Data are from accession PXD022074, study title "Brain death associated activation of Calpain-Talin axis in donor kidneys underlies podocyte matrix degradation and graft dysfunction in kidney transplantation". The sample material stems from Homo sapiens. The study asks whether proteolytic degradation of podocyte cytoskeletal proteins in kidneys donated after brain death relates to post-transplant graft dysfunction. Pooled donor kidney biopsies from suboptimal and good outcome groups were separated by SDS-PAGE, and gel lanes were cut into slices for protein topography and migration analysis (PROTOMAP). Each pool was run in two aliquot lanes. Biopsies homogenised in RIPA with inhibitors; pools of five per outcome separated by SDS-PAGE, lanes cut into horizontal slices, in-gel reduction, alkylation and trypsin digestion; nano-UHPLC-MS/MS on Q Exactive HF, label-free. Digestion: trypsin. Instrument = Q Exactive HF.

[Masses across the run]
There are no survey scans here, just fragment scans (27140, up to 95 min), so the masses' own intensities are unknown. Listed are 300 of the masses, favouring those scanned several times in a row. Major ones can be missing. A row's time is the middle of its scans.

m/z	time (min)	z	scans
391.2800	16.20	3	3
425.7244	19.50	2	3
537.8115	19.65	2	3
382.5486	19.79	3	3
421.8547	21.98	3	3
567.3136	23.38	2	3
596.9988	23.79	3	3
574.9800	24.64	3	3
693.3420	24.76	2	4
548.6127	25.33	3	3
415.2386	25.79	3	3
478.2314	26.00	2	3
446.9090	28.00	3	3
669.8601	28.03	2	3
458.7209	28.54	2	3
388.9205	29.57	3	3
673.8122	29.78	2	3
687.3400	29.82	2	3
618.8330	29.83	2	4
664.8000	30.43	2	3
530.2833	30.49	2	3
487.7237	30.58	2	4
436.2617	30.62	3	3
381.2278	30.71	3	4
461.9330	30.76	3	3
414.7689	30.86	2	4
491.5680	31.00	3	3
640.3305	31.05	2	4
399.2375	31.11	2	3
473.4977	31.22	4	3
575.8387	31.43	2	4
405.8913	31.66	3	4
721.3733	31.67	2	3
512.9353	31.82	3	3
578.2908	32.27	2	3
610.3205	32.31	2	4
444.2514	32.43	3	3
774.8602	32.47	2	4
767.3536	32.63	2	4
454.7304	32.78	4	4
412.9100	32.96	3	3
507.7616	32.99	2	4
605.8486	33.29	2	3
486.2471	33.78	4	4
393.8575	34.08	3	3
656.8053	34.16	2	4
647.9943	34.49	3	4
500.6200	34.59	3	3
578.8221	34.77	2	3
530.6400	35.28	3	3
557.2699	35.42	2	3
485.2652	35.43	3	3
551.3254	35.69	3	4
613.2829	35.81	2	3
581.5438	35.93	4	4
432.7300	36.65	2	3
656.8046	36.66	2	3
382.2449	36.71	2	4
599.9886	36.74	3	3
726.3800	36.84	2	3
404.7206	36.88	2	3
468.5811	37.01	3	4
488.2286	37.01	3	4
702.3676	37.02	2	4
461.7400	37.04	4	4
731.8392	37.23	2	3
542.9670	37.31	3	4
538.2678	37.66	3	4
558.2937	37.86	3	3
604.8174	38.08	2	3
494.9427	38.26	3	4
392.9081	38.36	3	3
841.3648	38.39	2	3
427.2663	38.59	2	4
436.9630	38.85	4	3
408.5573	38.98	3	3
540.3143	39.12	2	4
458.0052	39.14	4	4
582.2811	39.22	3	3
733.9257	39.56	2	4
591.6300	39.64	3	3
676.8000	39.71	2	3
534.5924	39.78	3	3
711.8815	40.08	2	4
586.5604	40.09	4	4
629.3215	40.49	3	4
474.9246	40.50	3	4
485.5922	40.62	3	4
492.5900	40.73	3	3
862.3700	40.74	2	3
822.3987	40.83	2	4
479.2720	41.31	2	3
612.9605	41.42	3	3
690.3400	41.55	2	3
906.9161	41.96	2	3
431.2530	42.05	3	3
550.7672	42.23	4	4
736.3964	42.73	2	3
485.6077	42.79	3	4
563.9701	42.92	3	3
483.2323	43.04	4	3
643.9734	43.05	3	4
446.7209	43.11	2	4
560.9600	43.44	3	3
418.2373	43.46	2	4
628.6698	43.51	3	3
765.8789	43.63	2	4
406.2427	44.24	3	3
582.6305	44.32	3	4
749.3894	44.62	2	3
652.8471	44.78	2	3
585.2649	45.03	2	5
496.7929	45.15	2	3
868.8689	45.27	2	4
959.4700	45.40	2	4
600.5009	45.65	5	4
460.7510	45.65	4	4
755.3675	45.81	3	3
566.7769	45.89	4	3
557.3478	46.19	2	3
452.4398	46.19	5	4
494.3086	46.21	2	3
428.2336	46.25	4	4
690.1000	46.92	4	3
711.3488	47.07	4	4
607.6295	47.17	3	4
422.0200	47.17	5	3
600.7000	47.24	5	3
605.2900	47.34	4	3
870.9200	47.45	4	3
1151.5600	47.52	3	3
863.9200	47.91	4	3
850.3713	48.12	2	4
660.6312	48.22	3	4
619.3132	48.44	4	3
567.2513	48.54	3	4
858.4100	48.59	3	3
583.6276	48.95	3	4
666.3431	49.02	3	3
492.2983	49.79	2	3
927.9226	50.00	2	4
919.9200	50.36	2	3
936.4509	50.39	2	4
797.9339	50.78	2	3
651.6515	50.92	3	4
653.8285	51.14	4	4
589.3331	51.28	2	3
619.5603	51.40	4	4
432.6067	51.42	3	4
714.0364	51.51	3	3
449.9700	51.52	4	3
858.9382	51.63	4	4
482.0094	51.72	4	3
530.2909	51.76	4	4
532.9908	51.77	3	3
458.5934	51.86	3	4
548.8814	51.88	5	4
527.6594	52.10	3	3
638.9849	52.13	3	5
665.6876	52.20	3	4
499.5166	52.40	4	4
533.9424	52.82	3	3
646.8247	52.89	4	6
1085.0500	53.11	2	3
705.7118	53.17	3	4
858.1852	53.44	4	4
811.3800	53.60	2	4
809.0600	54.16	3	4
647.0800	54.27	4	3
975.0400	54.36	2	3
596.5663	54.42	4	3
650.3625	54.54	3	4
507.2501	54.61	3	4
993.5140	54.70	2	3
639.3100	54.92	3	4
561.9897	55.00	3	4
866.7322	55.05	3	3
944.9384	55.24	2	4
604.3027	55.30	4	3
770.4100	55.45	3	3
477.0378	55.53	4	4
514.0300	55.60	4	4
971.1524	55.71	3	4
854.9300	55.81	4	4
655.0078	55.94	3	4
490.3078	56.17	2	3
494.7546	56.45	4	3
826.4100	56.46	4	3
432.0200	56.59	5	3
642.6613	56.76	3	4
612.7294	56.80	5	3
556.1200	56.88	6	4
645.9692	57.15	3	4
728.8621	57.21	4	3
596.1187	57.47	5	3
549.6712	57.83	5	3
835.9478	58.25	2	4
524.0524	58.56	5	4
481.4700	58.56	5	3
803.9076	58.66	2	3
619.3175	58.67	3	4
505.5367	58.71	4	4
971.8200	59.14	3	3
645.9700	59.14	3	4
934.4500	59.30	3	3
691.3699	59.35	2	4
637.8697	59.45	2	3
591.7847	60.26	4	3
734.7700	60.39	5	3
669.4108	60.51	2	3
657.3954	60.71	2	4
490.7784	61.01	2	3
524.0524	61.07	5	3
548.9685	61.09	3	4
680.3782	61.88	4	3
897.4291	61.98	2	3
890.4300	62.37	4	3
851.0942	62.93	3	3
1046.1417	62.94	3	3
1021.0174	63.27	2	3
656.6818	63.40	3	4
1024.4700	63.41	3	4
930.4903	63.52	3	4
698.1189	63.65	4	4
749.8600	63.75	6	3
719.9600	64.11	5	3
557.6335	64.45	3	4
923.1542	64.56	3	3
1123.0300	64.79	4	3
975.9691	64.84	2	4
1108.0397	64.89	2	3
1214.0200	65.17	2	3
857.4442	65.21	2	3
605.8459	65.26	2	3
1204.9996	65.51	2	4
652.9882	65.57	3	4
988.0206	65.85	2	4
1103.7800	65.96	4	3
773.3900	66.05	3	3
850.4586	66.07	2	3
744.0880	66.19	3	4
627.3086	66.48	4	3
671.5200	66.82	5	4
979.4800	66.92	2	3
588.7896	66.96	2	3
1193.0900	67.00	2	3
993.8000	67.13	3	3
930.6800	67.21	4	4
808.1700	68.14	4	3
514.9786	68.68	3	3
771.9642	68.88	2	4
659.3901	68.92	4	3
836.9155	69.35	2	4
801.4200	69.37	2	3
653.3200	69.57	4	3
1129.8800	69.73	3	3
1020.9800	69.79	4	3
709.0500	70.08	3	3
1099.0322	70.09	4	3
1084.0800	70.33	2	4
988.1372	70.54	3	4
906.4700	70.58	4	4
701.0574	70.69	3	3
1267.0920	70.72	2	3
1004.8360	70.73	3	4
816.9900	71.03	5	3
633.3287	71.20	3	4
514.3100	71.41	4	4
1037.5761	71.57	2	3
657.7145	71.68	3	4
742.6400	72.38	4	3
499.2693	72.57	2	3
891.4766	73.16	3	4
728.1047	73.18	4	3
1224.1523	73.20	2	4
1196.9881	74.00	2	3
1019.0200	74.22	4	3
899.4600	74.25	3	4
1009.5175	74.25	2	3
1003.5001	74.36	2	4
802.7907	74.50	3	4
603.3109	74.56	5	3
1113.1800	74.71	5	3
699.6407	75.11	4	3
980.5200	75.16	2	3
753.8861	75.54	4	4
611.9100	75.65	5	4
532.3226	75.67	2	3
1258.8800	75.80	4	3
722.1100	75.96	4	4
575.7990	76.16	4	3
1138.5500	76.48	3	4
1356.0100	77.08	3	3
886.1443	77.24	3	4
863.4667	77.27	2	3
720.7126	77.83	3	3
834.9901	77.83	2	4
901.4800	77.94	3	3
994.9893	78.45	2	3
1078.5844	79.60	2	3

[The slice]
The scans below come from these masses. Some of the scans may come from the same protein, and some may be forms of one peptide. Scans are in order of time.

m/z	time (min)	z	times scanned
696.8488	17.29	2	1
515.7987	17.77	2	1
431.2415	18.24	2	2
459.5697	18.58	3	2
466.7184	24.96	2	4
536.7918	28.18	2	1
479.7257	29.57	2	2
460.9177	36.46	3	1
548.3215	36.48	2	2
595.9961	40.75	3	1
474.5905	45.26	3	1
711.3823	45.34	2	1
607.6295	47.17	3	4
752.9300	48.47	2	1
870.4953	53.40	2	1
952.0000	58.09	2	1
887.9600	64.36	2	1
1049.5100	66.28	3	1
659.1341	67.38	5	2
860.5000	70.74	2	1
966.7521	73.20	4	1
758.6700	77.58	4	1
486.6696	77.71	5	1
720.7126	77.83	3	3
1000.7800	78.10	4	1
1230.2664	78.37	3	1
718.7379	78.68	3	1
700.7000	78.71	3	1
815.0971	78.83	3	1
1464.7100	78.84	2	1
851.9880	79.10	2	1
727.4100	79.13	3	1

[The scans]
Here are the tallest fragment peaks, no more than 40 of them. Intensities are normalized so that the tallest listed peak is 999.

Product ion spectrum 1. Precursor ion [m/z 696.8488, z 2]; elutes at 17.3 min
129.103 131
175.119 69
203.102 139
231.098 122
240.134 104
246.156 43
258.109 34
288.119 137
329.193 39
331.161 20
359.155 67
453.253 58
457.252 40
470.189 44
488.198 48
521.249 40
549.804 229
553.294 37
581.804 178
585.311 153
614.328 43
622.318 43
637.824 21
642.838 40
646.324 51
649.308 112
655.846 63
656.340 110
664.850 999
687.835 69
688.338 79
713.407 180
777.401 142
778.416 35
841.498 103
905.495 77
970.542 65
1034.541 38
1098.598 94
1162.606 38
Peak labels: 175.119 y1 | 203.102 a2 | 231.098 b2 | 246.156 y2 | 258.109 internal EGA | 288.119 b3 | 329.193 y3-CH4SO | 331.161 a4 | 359.155 b4 | 453.253 y7++ | 457.252 y4-CH4SO | 470.189 b5-H2O | 488.198 b5 | 521.249 y4 | 549.804 y10-CH4SO++ | 553.294 y9++ | 581.804 y10++ | 585.311 y5-CH4SO | 614.328 y11-CH4SO++ | 646.324 y11++ | 649.308 y5 | 664.850 precursor-CH4SO++ | 688.338 precursor-NH3++ | 713.407 y6-CH4SO | 777.401 y6 | 841.498 y7-CH4SO | 905.495 y7 | 970.542 y8-CH4SO | 1034.541 y8 | 1098.598 y10-CH4SO | 1162.606 y10
Matches:
* TEGAEKKQQM[+15.9949]AR (0.99)

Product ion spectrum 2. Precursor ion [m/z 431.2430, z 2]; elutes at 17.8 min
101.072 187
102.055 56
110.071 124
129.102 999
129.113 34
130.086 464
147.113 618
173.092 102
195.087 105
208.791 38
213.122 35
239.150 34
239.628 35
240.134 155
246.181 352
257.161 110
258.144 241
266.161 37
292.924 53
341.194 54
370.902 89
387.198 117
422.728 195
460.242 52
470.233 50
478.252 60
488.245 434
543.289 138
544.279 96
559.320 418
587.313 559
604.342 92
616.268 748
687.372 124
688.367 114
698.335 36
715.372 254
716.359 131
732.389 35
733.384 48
Peak labels: 101.072 Imm-Q | 102.055 Imm-E | 129.102 y1-H2O | 129.113 a1 | 130.086 y1-NH3 | 147.113 y1 | 257.161 y2-H2O | 258.144 y2-NH3 | 387.198 b3 | 422.728 precursor-NH3++ | 470.233 b4-H2O | 488.245 b4 | 559.320 a5 | 587.313 b5 | 687.372 y6-H2O | 715.372 b6
Matches:
* RTETVQK (0.90)

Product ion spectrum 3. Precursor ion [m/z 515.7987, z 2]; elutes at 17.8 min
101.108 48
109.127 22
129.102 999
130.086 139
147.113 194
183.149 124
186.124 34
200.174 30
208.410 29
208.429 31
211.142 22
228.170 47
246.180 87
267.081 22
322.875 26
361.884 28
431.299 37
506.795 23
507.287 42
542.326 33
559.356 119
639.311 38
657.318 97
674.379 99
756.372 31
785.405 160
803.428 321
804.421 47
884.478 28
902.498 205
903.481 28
Peak labels: 101.108 a1 | 129.102 y1-H2O | 130.086 y1-NH3 | 147.113 y1 | 186.124 internal GK | 200.174 a2 | 211.142 b2-NH3 | 228.170 b2 | 246.180 y2 | 431.299 y4 | 506.795 precursor-H2O++ | 507.287 precursor-NH3++ | 542.326 y5-NH3 | 559.356 y5 | 639.311 b6-H2O | 657.318 b6 | 674.379 y6 | 785.405 b7 | 803.428 y7 | 884.478 b8 | 902.498 y8
Matches:
* KVEDQGKVK (0.99)

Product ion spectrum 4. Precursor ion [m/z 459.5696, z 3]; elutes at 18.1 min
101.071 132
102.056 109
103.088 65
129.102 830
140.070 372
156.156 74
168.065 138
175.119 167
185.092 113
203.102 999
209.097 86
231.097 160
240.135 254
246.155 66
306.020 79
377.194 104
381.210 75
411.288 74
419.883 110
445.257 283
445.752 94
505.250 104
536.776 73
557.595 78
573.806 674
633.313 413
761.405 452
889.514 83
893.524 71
Against scan 1, the neutral mass is about 16.00 Da lighter. The peaks in common include that scan's b2, y1 and y2. Moved by the same mass, divided by the ion's charge: that scan's y4 to 505.250, y5 to 633.313, y6 to 761.405, y7 to 889.514, y7++ to 445.257.
Peak labels: 101.071 Imm-Q | 102.056 Imm-E | 175.119 y1 | 203.102 a2 | 231.097 b2 | 246.155 y2 | 377.194 y3 | 381.210 y6++ | 445.257 y7++ | 505.250 y4 | 536.776 y9-NH3++ | 573.806 y10++ | 633.313 y5 | 761.405 y6 | 889.514 y7
Matches:
* TEGAEKKQQMAR (0.99)

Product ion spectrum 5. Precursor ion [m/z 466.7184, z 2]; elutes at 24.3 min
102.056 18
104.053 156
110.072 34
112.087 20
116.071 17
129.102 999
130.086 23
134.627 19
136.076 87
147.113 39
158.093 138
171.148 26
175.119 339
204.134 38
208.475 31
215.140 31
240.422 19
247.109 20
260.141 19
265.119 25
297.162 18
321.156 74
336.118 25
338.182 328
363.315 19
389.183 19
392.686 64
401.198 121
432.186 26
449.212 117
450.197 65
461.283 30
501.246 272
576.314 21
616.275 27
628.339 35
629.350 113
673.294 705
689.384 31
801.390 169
Peak labels: 104.053 Imm-M | 112.087 Imm-R-NH3 | 136.076 Imm-Y | 158.093 y1-NH3 | 175.119 y1 | 260.141 b2 | 321.156 y2-NH3 | 336.118 internal GDY | 338.182 y2 | 392.686 y6-NH3++ | 401.198 y6++ | 501.246 y3 | 616.275 y4 | 673.294 y5 | 801.390 y6
Matches:
* MKGDYYR (0.99)

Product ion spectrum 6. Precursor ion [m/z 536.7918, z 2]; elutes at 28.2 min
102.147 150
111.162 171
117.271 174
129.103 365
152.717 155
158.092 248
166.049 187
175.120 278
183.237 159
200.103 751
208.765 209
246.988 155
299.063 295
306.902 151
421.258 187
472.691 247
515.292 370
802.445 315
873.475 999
Peak labels: 158.092 y1-NH3 | 175.120 y1 | 200.103 b2 | 515.292 y5 | 802.445 y8 | 873.475 y9
Matches:
* AQASSIPVGSR (0.85)

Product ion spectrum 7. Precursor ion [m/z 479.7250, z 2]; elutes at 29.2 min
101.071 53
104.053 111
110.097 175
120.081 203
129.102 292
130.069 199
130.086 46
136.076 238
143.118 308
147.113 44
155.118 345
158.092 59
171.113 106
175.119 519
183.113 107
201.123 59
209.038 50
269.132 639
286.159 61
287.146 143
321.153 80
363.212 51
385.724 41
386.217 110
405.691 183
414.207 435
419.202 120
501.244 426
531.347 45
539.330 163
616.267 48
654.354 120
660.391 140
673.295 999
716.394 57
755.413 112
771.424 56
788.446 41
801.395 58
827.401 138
Peak labels: 104.053 Imm-M | 130.069 a1 | 136.076 Imm-Y | 158.092 y1-NH3 | 175.119 y1 | 269.132 b2-NH3 | 286.159 b2 | 321.153 y2-NH3 | 501.244 y3 | 616.267 y4 | 673.295 y5 | 801.395 y6
Matches:
* [+26.0157]-MKGDYYR (0.50)

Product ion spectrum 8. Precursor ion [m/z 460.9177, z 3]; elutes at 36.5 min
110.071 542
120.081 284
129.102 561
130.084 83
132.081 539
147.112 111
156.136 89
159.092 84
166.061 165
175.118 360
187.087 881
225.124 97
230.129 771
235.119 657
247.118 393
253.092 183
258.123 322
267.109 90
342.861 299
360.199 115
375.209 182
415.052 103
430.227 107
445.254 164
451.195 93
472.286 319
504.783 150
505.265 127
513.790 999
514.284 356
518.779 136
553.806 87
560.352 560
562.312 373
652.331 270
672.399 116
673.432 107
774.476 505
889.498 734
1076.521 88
Peak labels: 110.071 Imm-H | 159.092 Imm-W | 175.118 y1 | 230.129 a2 | 235.119 internal PH | 253.092 internal HD | 258.123 b2 | 342.861 y9+++ | 375.209 y10+++ | 445.254 y8++ | 451.195 internal PHDT | 504.783 y9-H2O++ | 505.265 y9-NH3++ | 513.790 y9++ | 553.806 y10-NH3++ | 560.352 y5 | 562.312 y10++ | 673.432 y6 | 774.476 y7 | 889.498 y8
Matches:
* AWPHDTIGSLKR (0.99)

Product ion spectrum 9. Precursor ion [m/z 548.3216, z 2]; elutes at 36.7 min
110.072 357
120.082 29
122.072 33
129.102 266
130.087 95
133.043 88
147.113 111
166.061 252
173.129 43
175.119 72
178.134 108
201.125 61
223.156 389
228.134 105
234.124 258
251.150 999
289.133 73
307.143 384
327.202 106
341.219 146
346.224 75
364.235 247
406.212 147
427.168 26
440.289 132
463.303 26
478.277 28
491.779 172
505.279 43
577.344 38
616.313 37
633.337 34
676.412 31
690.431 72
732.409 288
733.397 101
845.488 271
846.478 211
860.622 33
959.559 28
Peak labels: 110.072 Imm-H | 129.102 y1-H2O | 130.087 y1-NH3 | 133.043 Imm-C(cam) | 147.113 y1 | 223.156 a2 | 228.134 internal VQ | 251.150 b2 | 289.133 y2-H2O | 307.143 y2 | 327.202 internal VQV | 341.219 internal IVQ | 346.224 b3-H2O | 364.235 b3 | 406.212 y3 | 440.289 internal IVQV | 463.303 b4 | 478.277 internal HIVQ | 491.779 y8++ | 505.279 y4 | 616.313 y5-NH3 | 633.337 y5 | 690.431 b6 | 732.409 y6 | 845.488 y7
Matches:
* LHIVQVVC[+57.0215]K (0.99)

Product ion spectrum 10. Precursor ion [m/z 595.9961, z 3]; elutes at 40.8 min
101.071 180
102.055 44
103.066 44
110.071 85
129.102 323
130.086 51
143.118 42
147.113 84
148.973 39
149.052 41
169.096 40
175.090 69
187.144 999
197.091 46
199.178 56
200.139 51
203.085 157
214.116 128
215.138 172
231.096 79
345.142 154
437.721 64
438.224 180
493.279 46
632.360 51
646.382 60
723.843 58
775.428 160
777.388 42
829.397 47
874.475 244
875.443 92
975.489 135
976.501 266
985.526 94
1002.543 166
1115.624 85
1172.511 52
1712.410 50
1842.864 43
Peak labels: 101.071 Imm-Q | 102.055 Imm-E | 129.102 y1-H2O | 130.086 y1-NH3 | 147.113 y1 | 197.091 b2-NH3 | 214.116 b2 | 646.382 y6 | 775.428 y7 | 874.475 y8 | 985.526 y9-NH3 | 1002.543 y9 | 1115.624 y10
Matches:
* VNTENLLQVENTGKVK (0.90)

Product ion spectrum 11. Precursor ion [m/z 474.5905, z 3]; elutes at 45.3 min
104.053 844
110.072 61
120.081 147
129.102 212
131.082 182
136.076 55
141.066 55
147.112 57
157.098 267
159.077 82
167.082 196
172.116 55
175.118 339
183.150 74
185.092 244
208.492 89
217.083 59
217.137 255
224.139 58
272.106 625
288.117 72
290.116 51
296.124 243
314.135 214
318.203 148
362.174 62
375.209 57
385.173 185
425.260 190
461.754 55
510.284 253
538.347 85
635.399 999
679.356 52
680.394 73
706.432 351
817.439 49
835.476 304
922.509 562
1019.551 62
Peak labels: 104.053 Imm-M | 110.072 Imm-H | 131.082 a2 | 141.066 b2-H2O | 157.098 internal PS-CO | 159.077 b2 | 167.082 internal PS-H2O | 175.118 y1 | 185.092 internal PS | 217.083 internal SE | 272.106 b3-H2O | 288.117 internal SEA | 290.116 b3 | 296.124 internal PSE-H2O | 314.135 internal PSE | 318.203 y5++ | 385.173 internal PSEA | 425.260 y3 | 461.754 y8++ | 510.284 y9++ | 538.347 y4 | 635.399 y5 | 706.432 y6 | 835.476 y7 | 922.509 y8 | 1019.551 y9
Matches:
* GTMIPSEAPLLHR (0.99)

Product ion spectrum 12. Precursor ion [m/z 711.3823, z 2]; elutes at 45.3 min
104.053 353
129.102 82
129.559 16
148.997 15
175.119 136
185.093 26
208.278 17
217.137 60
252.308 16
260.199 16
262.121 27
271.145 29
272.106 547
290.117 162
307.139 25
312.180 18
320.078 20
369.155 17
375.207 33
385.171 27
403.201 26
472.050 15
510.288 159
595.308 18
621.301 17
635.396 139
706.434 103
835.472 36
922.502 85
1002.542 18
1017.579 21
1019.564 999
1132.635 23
Same neutral mass as scan 11, in a different charge state and at about the same time. The peaks in common include that scan's b3, y1, y5, y6, y7, y8, y9 and y9++.
Peak labels: 104.053 Imm-M | 175.119 y1 | 185.093 internal PS | 262.121 a3 | 272.106 b3-H2O | 290.117 b3 | 312.180 y2 | 375.207 a4 | 385.171 internal PSEA | 403.201 b4 | 510.288 y9++ | 595.308 internal PSEAPL | 635.396 y5 | 706.434 y6 | 835.472 y7 | 922.502 y8 | 1002.542 y9-NH3 | 1019.564 y9 | 1132.635 y10
Matches:
* GTMIPSEAPLLHR (0.99)

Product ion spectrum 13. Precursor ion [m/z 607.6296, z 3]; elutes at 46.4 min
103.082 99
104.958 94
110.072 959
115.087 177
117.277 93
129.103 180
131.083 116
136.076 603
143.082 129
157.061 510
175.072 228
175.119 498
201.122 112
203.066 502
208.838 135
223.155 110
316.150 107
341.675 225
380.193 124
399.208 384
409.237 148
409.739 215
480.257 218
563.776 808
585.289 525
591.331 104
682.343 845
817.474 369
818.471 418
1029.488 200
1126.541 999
Peak labels: none
Matches: no reliable match

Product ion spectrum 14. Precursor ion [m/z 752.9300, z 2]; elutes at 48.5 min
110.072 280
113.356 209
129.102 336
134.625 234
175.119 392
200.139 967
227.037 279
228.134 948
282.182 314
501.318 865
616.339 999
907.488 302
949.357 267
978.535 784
Peak labels: 175.119 y1 | 200.139 a2 | 228.134 b2 | 501.318 y5 | 616.339 y6 | 907.488 y8 | 978.535 y9
Matches:
* NLLSVAYKN[+0.9840]VVGAR (0.85)

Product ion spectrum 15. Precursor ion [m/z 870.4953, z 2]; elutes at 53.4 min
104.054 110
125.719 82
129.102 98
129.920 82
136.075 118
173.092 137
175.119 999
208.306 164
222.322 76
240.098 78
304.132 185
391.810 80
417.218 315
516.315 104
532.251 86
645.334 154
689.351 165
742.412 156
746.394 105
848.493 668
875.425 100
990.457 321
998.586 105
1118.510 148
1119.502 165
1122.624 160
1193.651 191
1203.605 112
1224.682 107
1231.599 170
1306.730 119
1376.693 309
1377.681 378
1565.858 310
Peak labels: 104.054 Imm-M | 173.092 b2 | 175.119 y1 | 304.132 b3 | 417.218 b4 | 516.315 y4 | 742.412 y6 | 998.586 b9 | 1122.624 y9-NH3 | 1224.682 b11
Matches:
* TAMLLALQRPELVER (0.90)

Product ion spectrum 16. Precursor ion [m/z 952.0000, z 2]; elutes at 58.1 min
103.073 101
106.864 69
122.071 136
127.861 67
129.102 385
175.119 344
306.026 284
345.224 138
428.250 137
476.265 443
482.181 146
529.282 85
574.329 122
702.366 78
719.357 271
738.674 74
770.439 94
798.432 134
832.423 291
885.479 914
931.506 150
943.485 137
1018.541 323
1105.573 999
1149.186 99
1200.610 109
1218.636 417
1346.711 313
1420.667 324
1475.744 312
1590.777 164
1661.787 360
Peak labels: 175.119 y1 | 345.224 y3 | 428.250 b4 | 476.265 y4 | 719.357 y6 | 770.439 a7 | 798.432 b7 | 832.423 y7 | 885.479 b8 | 931.506 y8 | 943.485 precursor-NH3++ | 1018.541 y9 | 1105.573 y10 | 1218.636 y11 | 1346.711 y12 | 1475.744 y13 | 1590.777 y14 | 1661.787 y15
Matches:
* KLADEQLSSVIQDMAVR (0.99)

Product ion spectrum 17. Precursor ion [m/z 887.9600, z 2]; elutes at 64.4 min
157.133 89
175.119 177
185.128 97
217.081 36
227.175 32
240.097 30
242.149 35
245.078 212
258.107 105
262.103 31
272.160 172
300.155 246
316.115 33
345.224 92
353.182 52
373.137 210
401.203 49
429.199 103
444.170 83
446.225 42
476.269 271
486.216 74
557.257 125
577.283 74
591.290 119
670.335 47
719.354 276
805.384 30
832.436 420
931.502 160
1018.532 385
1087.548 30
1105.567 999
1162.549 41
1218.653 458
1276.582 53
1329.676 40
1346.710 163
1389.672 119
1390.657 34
Compared with scan 16, this peptide measures about 128.08 Da lighter. Recurring here: that scan's y4, y6, y7, y8, y9, y10, y11 and y12.
Peak labels: 157.133 a2 | 175.119 y1 | 185.128 b2 | 217.081 internal DE-CO | 240.097 internal EQ-H2O | 242.149 internal QL | 245.078 internal DE | 258.107 internal EQ | 272.160 a3 | 300.155 b3 | 316.115 internal ADE | 345.224 y3 | 373.137 internal DEQ | 401.203 a4 | 429.199 b4 | 444.170 internal ADEQ | 476.269 y4 | 486.216 internal DEQL | 557.257 b5 | 591.290 y5 | 670.335 b6 | 719.354 y6 | 832.436 y7 | 931.502 y8 | 1018.532 y9 | 1087.548 y10-H2O | 1105.567 y10 | 1218.653 y11 | 1329.676 y12-NH3 | 1346.710 y12
Matches:
* LADEQLSSVIQDMAVR (0.90)

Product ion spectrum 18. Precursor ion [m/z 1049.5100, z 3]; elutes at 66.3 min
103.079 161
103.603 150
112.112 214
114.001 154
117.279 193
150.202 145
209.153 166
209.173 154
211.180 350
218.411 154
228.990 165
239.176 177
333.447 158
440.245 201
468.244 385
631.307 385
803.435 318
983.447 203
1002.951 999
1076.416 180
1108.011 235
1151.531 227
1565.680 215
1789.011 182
Peak labels: 211.180 a2 | 239.176 b2 | 468.244 b4 | 631.307 b5 | 803.435 y7 | 1002.951 y18++ | 1108.011 y20++ | 1151.531 y21++
Matches:
* [+26.0157]-VLDNYLTSPLPEEVDETSAEDEGVSQRK (0.40)

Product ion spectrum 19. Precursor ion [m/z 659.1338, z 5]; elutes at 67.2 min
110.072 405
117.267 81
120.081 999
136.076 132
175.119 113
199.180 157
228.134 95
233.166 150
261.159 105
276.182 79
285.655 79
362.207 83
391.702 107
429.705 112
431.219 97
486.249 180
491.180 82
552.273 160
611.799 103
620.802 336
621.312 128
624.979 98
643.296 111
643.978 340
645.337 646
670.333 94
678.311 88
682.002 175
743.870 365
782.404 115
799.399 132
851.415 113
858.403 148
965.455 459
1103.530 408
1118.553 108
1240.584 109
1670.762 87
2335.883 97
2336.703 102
Peak labels: 110.072 Imm-H | 120.081 Imm-F | 136.076 Imm-Y | 175.119 y1 | 228.134 internal LGG | 233.166 internal LF-CO | 261.159 internal LF | 362.207 internal TLF | 391.702 y6++ | 491.180 b4-NH3 | 552.273 y9++ | 611.799 y10-H2O++ | 620.802 y10++ | 624.979 y16+++ | 643.978 y17+++ | 645.337 y5 | 670.333 y11++ | 678.311 b6 | 743.870 y12++ | 782.404 y6 | 799.399 y13-NH3++ | 851.415 y14++ | 858.403 b8-H2O | 965.455 y17++ | 1103.530 y9 | 1118.553 b10-H2O | 1240.584 y10
Matches:
* QESYLGPTLFLLGGNSQFVHPSHHPEIMR (0.90)

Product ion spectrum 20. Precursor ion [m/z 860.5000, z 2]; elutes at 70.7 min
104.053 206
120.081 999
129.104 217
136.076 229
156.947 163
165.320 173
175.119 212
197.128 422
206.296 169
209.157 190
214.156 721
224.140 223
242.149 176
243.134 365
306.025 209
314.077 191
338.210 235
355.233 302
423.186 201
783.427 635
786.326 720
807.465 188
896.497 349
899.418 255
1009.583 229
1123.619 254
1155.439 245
Peak labels: 136.076 Imm-Y | 214.156 a2 | 224.140 b2-H2O | 242.149 b2 | 243.134 internal LE | 338.210 b3-NH3 | 355.233 b3 | 423.186 internal GTYT | 783.427 y7 | 807.465 b7-NH3 | 896.497 y8 | 1009.583 y9 | 1123.619 y10
Matches:
* QLLELNLLGTYTLTK (0.90)

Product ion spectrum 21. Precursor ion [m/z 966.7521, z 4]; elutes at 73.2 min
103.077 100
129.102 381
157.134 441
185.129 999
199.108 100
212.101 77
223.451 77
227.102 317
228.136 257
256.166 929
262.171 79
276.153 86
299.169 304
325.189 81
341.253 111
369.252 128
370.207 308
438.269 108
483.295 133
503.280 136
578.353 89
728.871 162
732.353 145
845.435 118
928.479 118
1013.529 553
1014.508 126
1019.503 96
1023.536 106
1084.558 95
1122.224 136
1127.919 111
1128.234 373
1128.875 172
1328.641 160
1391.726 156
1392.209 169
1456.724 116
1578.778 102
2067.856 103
Peak labels: 129.102 y1-H2O | 157.134 a2 | 185.129 b2 | 199.108 internal PE-CO | 212.101 internal NP | 227.102 internal PE | 228.136 internal LN | 256.166 b3 | 276.153 y2 | 325.189 internal LNP | 341.253 a4 | 369.252 b4 | 370.207 internal AALN | 483.295 b5 | 503.280 y4 | 728.871 y13++ | 732.353 y6 | 845.435 y7 | 1013.529 y9 | 1019.503 y18++ | 1023.536 y28+++ | 1127.919 y31+++ | 1328.641 y12 | 1391.726 y25++ | 1456.724 y13
Matches:
* LAALNPESNTAGLDIFAKFSAYIKNSNPALNDNLEK (0.90)

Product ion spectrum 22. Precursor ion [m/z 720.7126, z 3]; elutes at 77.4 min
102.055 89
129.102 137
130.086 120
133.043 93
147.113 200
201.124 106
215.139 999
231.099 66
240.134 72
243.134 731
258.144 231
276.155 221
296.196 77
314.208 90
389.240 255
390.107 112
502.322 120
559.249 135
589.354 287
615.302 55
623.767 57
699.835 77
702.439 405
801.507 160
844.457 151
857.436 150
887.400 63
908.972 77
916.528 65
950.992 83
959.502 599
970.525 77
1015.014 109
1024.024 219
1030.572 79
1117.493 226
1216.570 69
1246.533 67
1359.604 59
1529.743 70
Peak labels: 102.055 Imm-E | 129.102 y1-H2O | 130.086 y1-NH3 | 133.043 Imm-C(cam) | 147.113 y1 | 201.124 internal LS | 215.139 a2 | 231.099 internal ET | 243.134 b2 | 258.144 y2-H2O | 276.155 y2 | 296.196 internal LSL-H2O | 314.208 internal LSL | 389.240 y3 | 390.107 internal C[+57.0215]ND | 502.322 y4 | 589.354 y5 | 702.439 y6 | 801.507 y7 | 844.457 y14++ | 857.436 b7 | 908.972 y15++ | 916.528 y8 | 950.992 y16-NH3++ | 959.502 y16++ | 970.525 b8 | 1015.014 y17-H2O++ | 1024.024 y17++ | 1030.572 y9 | 1359.604 b11
Matches:
* IETELRDIC[+57.0215]NDVLSLLEK (0.99)

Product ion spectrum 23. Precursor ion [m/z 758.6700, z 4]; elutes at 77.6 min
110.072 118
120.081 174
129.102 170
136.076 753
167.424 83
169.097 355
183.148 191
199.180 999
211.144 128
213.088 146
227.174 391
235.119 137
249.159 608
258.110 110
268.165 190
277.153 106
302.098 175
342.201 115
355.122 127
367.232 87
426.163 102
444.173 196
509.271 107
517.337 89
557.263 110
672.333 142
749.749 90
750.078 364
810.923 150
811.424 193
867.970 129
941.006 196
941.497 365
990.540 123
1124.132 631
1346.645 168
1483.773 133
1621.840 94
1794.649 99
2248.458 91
Peak labels: 110.072 Imm-H | 120.081 Imm-F | 129.102 y1-H2O | 199.180 a2 | 227.174 b2 | 258.110 internal GEA | 268.165 internal PAV | 302.098 internal DGE | 342.201 b3 | 367.232 internal PAVV | 749.749 y21+++ | 750.078 y21+++ 13C | 810.923 y15++ | 811.424 y15++ 13C | 941.006 y17++ | 990.540 y18++ | 1124.132 y21++ | 1483.773 y14
Matches:
* LLDGEAALPAVVFLHGLFGSKTNFNSIAK with an M+2 precursor (0.90)

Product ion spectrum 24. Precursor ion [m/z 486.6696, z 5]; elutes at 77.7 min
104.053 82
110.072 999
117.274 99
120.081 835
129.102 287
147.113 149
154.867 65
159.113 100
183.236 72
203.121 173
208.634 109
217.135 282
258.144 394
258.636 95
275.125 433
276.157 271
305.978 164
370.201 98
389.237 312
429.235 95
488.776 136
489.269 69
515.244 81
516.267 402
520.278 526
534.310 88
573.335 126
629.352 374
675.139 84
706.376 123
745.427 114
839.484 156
Peak labels: 104.053 Imm-M | 110.072 Imm-H | 120.081 Imm-F | 129.102 y1-H2O | 147.113 y1 | 258.144 y2-H2O | 258.636 b4++ | 275.125 b2 | 276.157 y2 | 370.201 b3-H2O | 389.237 y3 | 488.776 b8++ | 516.267 b4 | 520.278 y4 | 629.352 b5 | 706.376 y6 | 839.484 b7
Matches:
* HHLQIPIHFPKDFLSVMLEK (0.99)

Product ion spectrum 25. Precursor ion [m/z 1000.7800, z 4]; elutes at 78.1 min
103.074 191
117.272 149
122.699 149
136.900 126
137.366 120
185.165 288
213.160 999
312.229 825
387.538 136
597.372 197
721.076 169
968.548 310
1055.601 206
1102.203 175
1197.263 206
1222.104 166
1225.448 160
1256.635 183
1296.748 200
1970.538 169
Peak labels: 185.165 a2 | 213.160 b2 | 312.229 b3 | 597.372 b5 | 968.548 y18++ | 1055.601 y9 | 1296.748 y11
Matches:
* VIVVWVGTN[+0.9840]NHENTAEEVAGGIEAIVQLINTRQPQAK with an M+1 precursor (0.40)
* VIVVWVGTNNHEN[+0.9840]TAEEVAGGIEAIVQLINTRQPQAK with an M+1 precursor (0.05)
* VIVVWVGTNN[+0.9840]HENTAEEVAGGIEAIVQLINTRQPQAK with an M+1 precursor (0.05)
* VIVVWVGTNNHENTAEEVAGGIEAIVQLINTRQPQAK with an M+2 precursor (0.05)

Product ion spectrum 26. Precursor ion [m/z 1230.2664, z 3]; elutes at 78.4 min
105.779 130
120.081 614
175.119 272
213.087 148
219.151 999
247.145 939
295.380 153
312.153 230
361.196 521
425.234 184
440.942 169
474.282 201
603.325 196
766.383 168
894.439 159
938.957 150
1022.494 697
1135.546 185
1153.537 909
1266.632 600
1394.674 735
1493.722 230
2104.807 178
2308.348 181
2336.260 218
Peak labels: 120.081 Imm-F | 175.119 y1 | 213.087 internal PD | 219.151 a2 | 247.145 b2 | 312.153 internal PDV | 361.196 y2 | 474.282 y3 | 603.325 y4 | 766.383 y5 | 894.439 y6 | 1022.494 y7 | 1135.546 b9 | 1153.537 y8 | 1266.632 y9 | 1394.674 y10
Matches:
* FVLDC[+57.0215]KDKEPDVLFVGDSMVQLMQQYEIWR (0.90)

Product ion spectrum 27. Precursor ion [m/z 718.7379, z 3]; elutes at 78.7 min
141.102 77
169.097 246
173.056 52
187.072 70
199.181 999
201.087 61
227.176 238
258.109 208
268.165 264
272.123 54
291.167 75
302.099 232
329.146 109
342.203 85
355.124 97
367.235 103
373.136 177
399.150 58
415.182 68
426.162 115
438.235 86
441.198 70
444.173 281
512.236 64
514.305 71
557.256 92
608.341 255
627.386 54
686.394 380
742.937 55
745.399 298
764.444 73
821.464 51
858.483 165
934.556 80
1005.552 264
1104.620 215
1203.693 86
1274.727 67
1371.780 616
Peak labels: 141.102 internal PA-CO | 169.097 internal PA | 173.056 internal DG | 187.072 internal GE | 199.181 a2 | 201.087 internal EA | 227.176 b2 | 258.109 internal GEA | 268.165 internal PAV | 272.123 internal EAA | 291.167 y3 | 302.099 internal DGE | 329.146 internal GEAA | 342.203 b3 | 367.235 internal PAVV | 373.136 internal DGEA | 415.182 internal LDGE | 438.235 y4 | 514.305 internal PAVVF | 608.341 y6 | 627.386 internal PAVVFL | 686.394 y13++ | 742.937 y14++ | 745.399 y7 | 858.483 y8 | 1005.552 y9 | 1104.620 y10 | 1203.693 y11 | 1274.727 y12 | 1371.780 y13
Matches:
* LLDGEAALPAVVFLHGLFGSK (0.99)

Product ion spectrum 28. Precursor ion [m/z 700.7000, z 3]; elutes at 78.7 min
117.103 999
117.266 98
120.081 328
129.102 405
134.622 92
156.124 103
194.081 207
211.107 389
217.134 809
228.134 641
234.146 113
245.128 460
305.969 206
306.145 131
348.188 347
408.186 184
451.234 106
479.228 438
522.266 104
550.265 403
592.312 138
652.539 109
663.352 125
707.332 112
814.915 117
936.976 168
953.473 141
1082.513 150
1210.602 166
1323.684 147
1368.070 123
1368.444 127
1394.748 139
Peak labels: 120.081 Imm-F | 129.102 y1-H2O | 211.107 b2-NH3 | 217.134 internal PF-CO | 228.134 b2 | 234.146 y2 | 245.128 internal PF | 306.145 internal YAA | 348.188 y3 | 479.228 y4 | 550.265 internal PFYAA | 592.312 y5 | 663.352 internal PFYAAL | 707.332 y6 | 814.915 y14++ | 936.976 y16++ | 953.473 y8 | 1082.513 y9 | 1210.602 y10 | 1323.684 y11 | 1394.748 y12
Matches:
* VQPFYAALKEFVDLMNSK (0.99)

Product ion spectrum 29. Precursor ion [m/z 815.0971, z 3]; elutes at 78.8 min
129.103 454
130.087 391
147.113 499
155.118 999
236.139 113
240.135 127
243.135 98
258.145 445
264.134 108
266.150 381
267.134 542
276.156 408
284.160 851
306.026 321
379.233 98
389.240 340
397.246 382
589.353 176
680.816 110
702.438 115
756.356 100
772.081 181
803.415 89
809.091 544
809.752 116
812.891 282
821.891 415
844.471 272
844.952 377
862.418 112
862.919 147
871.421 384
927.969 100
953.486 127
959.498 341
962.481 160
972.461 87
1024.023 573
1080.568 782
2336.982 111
Compared with scan 22, the neutral mass is about 283.15 Da heavier. Shared peaks include that scan's y1, y2, y3, y5, y6, y16++ and y17++.
Peak labels: 129.103 y1-H2O | 130.087 y1-NH3 | 147.113 y1 | 243.135 internal IE | 258.145 y2-H2O | 266.150 b2-H2O | 267.134 b2-NH3 | 276.156 y2 | 284.160 b2 | 379.233 b3-H2O | 389.240 y3 | 397.246 b3 | 589.353 y5 | 702.438 y6 | 809.091 precursor-H2O+++ | 812.891 b13-H2O++ | 821.891 b13++ | 862.418 b14-H2O++ | 862.919 b14-NH3++ | 871.421 b14++ | 927.969 b15++ | 959.498 y16++ | 962.481 b16-H2O++ | 1024.023 y17++ | 1080.568 y18++
Matches:
* [+26.0157]-EKIETELRDIC[+57.0215]NDVLSLLEK (0.90)

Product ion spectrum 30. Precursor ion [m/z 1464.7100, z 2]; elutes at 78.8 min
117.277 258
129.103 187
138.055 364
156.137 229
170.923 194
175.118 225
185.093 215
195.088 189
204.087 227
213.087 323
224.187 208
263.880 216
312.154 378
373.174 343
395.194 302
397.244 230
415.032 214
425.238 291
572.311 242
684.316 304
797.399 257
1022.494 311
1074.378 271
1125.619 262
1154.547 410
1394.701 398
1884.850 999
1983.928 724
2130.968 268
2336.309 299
Peak labels: 175.118 y1 | 185.093 internal PD-CO | 213.087 internal PD | 312.154 internal PDV | 373.174 b3 | 425.238 internal PDVL | 684.316 b6 | 797.399 b7 | 1022.494 y7 | 1154.547 b20-NH3++ | 1884.850 y15 | 1983.928 y16 | 2130.968 y17
Matches:
* DKEPDVLFVGDSMVQ[+0.9840]LMQQYEIWR with an M+1 precursor (0.70)
* DKEPDVLFVGDSMVQLMQ[+0.9840]QYEIWR with an M+1 precursor (0.05)
* DKEPDVLFVGDSMVQLMQQ[+0.9840]YEIWR with an M+1 precursor (0.05)

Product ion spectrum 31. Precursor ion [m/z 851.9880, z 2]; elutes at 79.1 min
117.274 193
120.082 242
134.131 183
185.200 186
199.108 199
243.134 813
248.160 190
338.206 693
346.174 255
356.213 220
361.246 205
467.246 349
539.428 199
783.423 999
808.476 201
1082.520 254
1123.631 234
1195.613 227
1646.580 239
Compared with scan 20, this peptide measures about 17.02 Da lighter. Shared peaks include that scan's y7 and y10. Moved by the same mass: scan 20's b3 to 338.206.
Peak labels: 243.134 internal LE | 248.160 y2 | 338.206 b3 | 361.246 y3 | 467.246 b4 | 783.423 y7 | 1123.631 y10
Matches:
* [-17.0265]-QLLELNLLGTYTLTK (0.90)

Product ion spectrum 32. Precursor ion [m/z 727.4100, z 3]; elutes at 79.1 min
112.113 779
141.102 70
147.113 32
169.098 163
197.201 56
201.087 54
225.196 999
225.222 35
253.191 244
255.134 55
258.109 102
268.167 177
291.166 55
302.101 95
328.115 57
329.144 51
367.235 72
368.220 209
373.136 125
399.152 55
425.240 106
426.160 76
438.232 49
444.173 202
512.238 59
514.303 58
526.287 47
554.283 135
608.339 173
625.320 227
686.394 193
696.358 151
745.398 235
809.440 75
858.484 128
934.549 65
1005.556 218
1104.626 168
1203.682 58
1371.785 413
Against scan 27, the neutral mass is about 26.02 Da heavier. Recurring here: scan 27's y6, y7, y8, y9, y10, y11, y13 and y13++. Moved by the same mass: scan 27's b2 to 253.191, b3 to 368.220.
Peak labels: 112.113 a1 | 141.102 internal PA-CO | 147.113 y1 | 169.098 internal PA | 201.087 internal EA | 225.196 a2 | 253.191 b2 | 258.109 internal GEA | 268.167 internal PAV | 291.166 y3 | 302.101 internal DGE | 329.144 internal GEAA | 367.235 internal PAVV | 368.220 b3 | 373.136 internal DGEA | 425.240 b4 | 438.232 y4 | 514.303 internal PAVVF | 526.287 a5 | 554.283 b5 | 608.339 y6 | 625.320 b6 | 686.394 y13++ | 696.358 b7 | 745.398 y7 | 809.440 b8 | 858.484 y8 | 1005.556 y9 | 1104.626 y10 | 1203.682 y11 | 1371.785 y13
Matches:
* [+26.0157]-LLDGEAALPAVVFLHGLFGSK (0.90)

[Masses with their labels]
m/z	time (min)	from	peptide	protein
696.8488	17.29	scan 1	TEGAEKKQQM[+15.9949]AR	YWHAZ
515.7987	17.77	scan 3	KVEDQGKVK	BPGM
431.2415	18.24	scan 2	RTETVQK	-
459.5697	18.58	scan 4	TEGAEKKQQMAR	YWHAZ
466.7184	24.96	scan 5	MKGDYYR	YWHAZ (or a close relative)
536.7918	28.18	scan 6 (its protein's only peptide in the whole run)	AQASSIPVGSR	TBCB (rests on one peptide)
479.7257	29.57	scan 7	[+26.0157]-MKGDYYR (only a guess)	YWHAZ (or a close relative), if the peptide is right
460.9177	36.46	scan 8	AWPHDTIGSLKR	TMUB1
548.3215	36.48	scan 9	LHIVQVVC[+57.0215]K	CLIC1
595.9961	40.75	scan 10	VNTENLLQVENTGKVK	PBLD
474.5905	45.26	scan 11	GTMIPSEAPLLHR	MRPL24
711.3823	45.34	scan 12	GTMIPSEAPLLHR	MRPL24
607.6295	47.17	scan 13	unlabelled	-
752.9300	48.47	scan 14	NLLSVAYKN[+0.9840]VVGAR	YWHAZ (or a close relative)
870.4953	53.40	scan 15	TAMLLALQRPELVER	ABHD11
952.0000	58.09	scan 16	KLADEQLSSVIQDMAVR	ABHD11
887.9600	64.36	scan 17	LADEQLSSVIQDMAVR	ABHD11
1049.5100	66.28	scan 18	[+26.0157]-VLDNYLTSPLPEEVDETSAEDEGVSQRK (only a guess)	CLIC1, if the peptide is right
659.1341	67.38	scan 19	QESYLGPTLFLLGGNSQFVHPSHHPEIMR	ABHD11
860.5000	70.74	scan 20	QLLELNLLGTYTLTK	HSD17B14
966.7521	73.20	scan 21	LAALNPESNTAGLDIFAKFSAYIKNSNPALNDNLEK	CLIC1
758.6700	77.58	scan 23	LLDGEAALPAVVFLHGLFGSKTNFNSIAK with an M+2 precursor	ABHD11
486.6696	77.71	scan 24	HHLQIPIHFPKDFLSVMLEK	GSTK1
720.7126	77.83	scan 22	IETELRDIC[+57.0215]NDVLSLLEK	YWHAZ
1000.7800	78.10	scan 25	VIVVWVGTN[+0.9840]NHENTAEEVAGGIEAIVQLINTRQPQAK with an M+1 precursor (only a guess)	PAFAH1B2, if the peptide is right
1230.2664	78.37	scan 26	FVLDC[+57.0215]KDKEPDVLFVGDSMVQLMQQYEIWR	PAFAH1B2
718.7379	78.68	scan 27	LLDGEAALPAVVFLHGLFGSK	ABHD11
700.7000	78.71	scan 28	VQPFYAALKEFVDLMNSK	BBOX1
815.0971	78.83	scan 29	[+26.0157]-EKIETELRDIC[+57.0215]NDVLSLLEK	YWHAZ
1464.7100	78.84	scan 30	DKEPDVLFVGDSMVQ[+0.9840]LMQQYEIWR with an M+1 precursor (uncertain)	PAFAH1B2
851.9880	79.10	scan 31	[-17.0265]-QLLELNLLGTYTLTK	HSD17B14
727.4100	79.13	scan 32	[+26.0157]-LLDGEAALPAVVFLHGLFGSK	ABHD11

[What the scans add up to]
- Scans 1, 4, 5, 14, 22 and 29: 5 peptides of 14-3-3 protein zeta/delta (YWHAZ, P63104). These scans cover residues 42-55, 69-80, 84-103 and 121-127 of its 245 residues. 2 of the peptides could also come from a close relative. Scan 7 may belong here too.
- Scans 9 and 21: 2 peptides of Chloride intracellular channel protein 1 (CLIC1, O00299). These scans cover residues 96-131 and 184-192 of its 241 residues. Scan 18 may belong here too.
- Scans 15, 16, 17, 19, 23, 27 and 32: 6 peptides of sn-1-specific diacylglycerol lipase ABHD11 (ABHD11, Q8NFV4). These scans cover residues 50-78, 137-151, 191-207 and 244-272 of its 306 residues.
- Scans 26 and 30: 2 peptides of Platelet-activating factor acetylhydrolase IB subunit alpha2 (PAFAH1B2, P68402). These scans cover residues 31-60 of its 229 residues. Scan 25 may belong here too.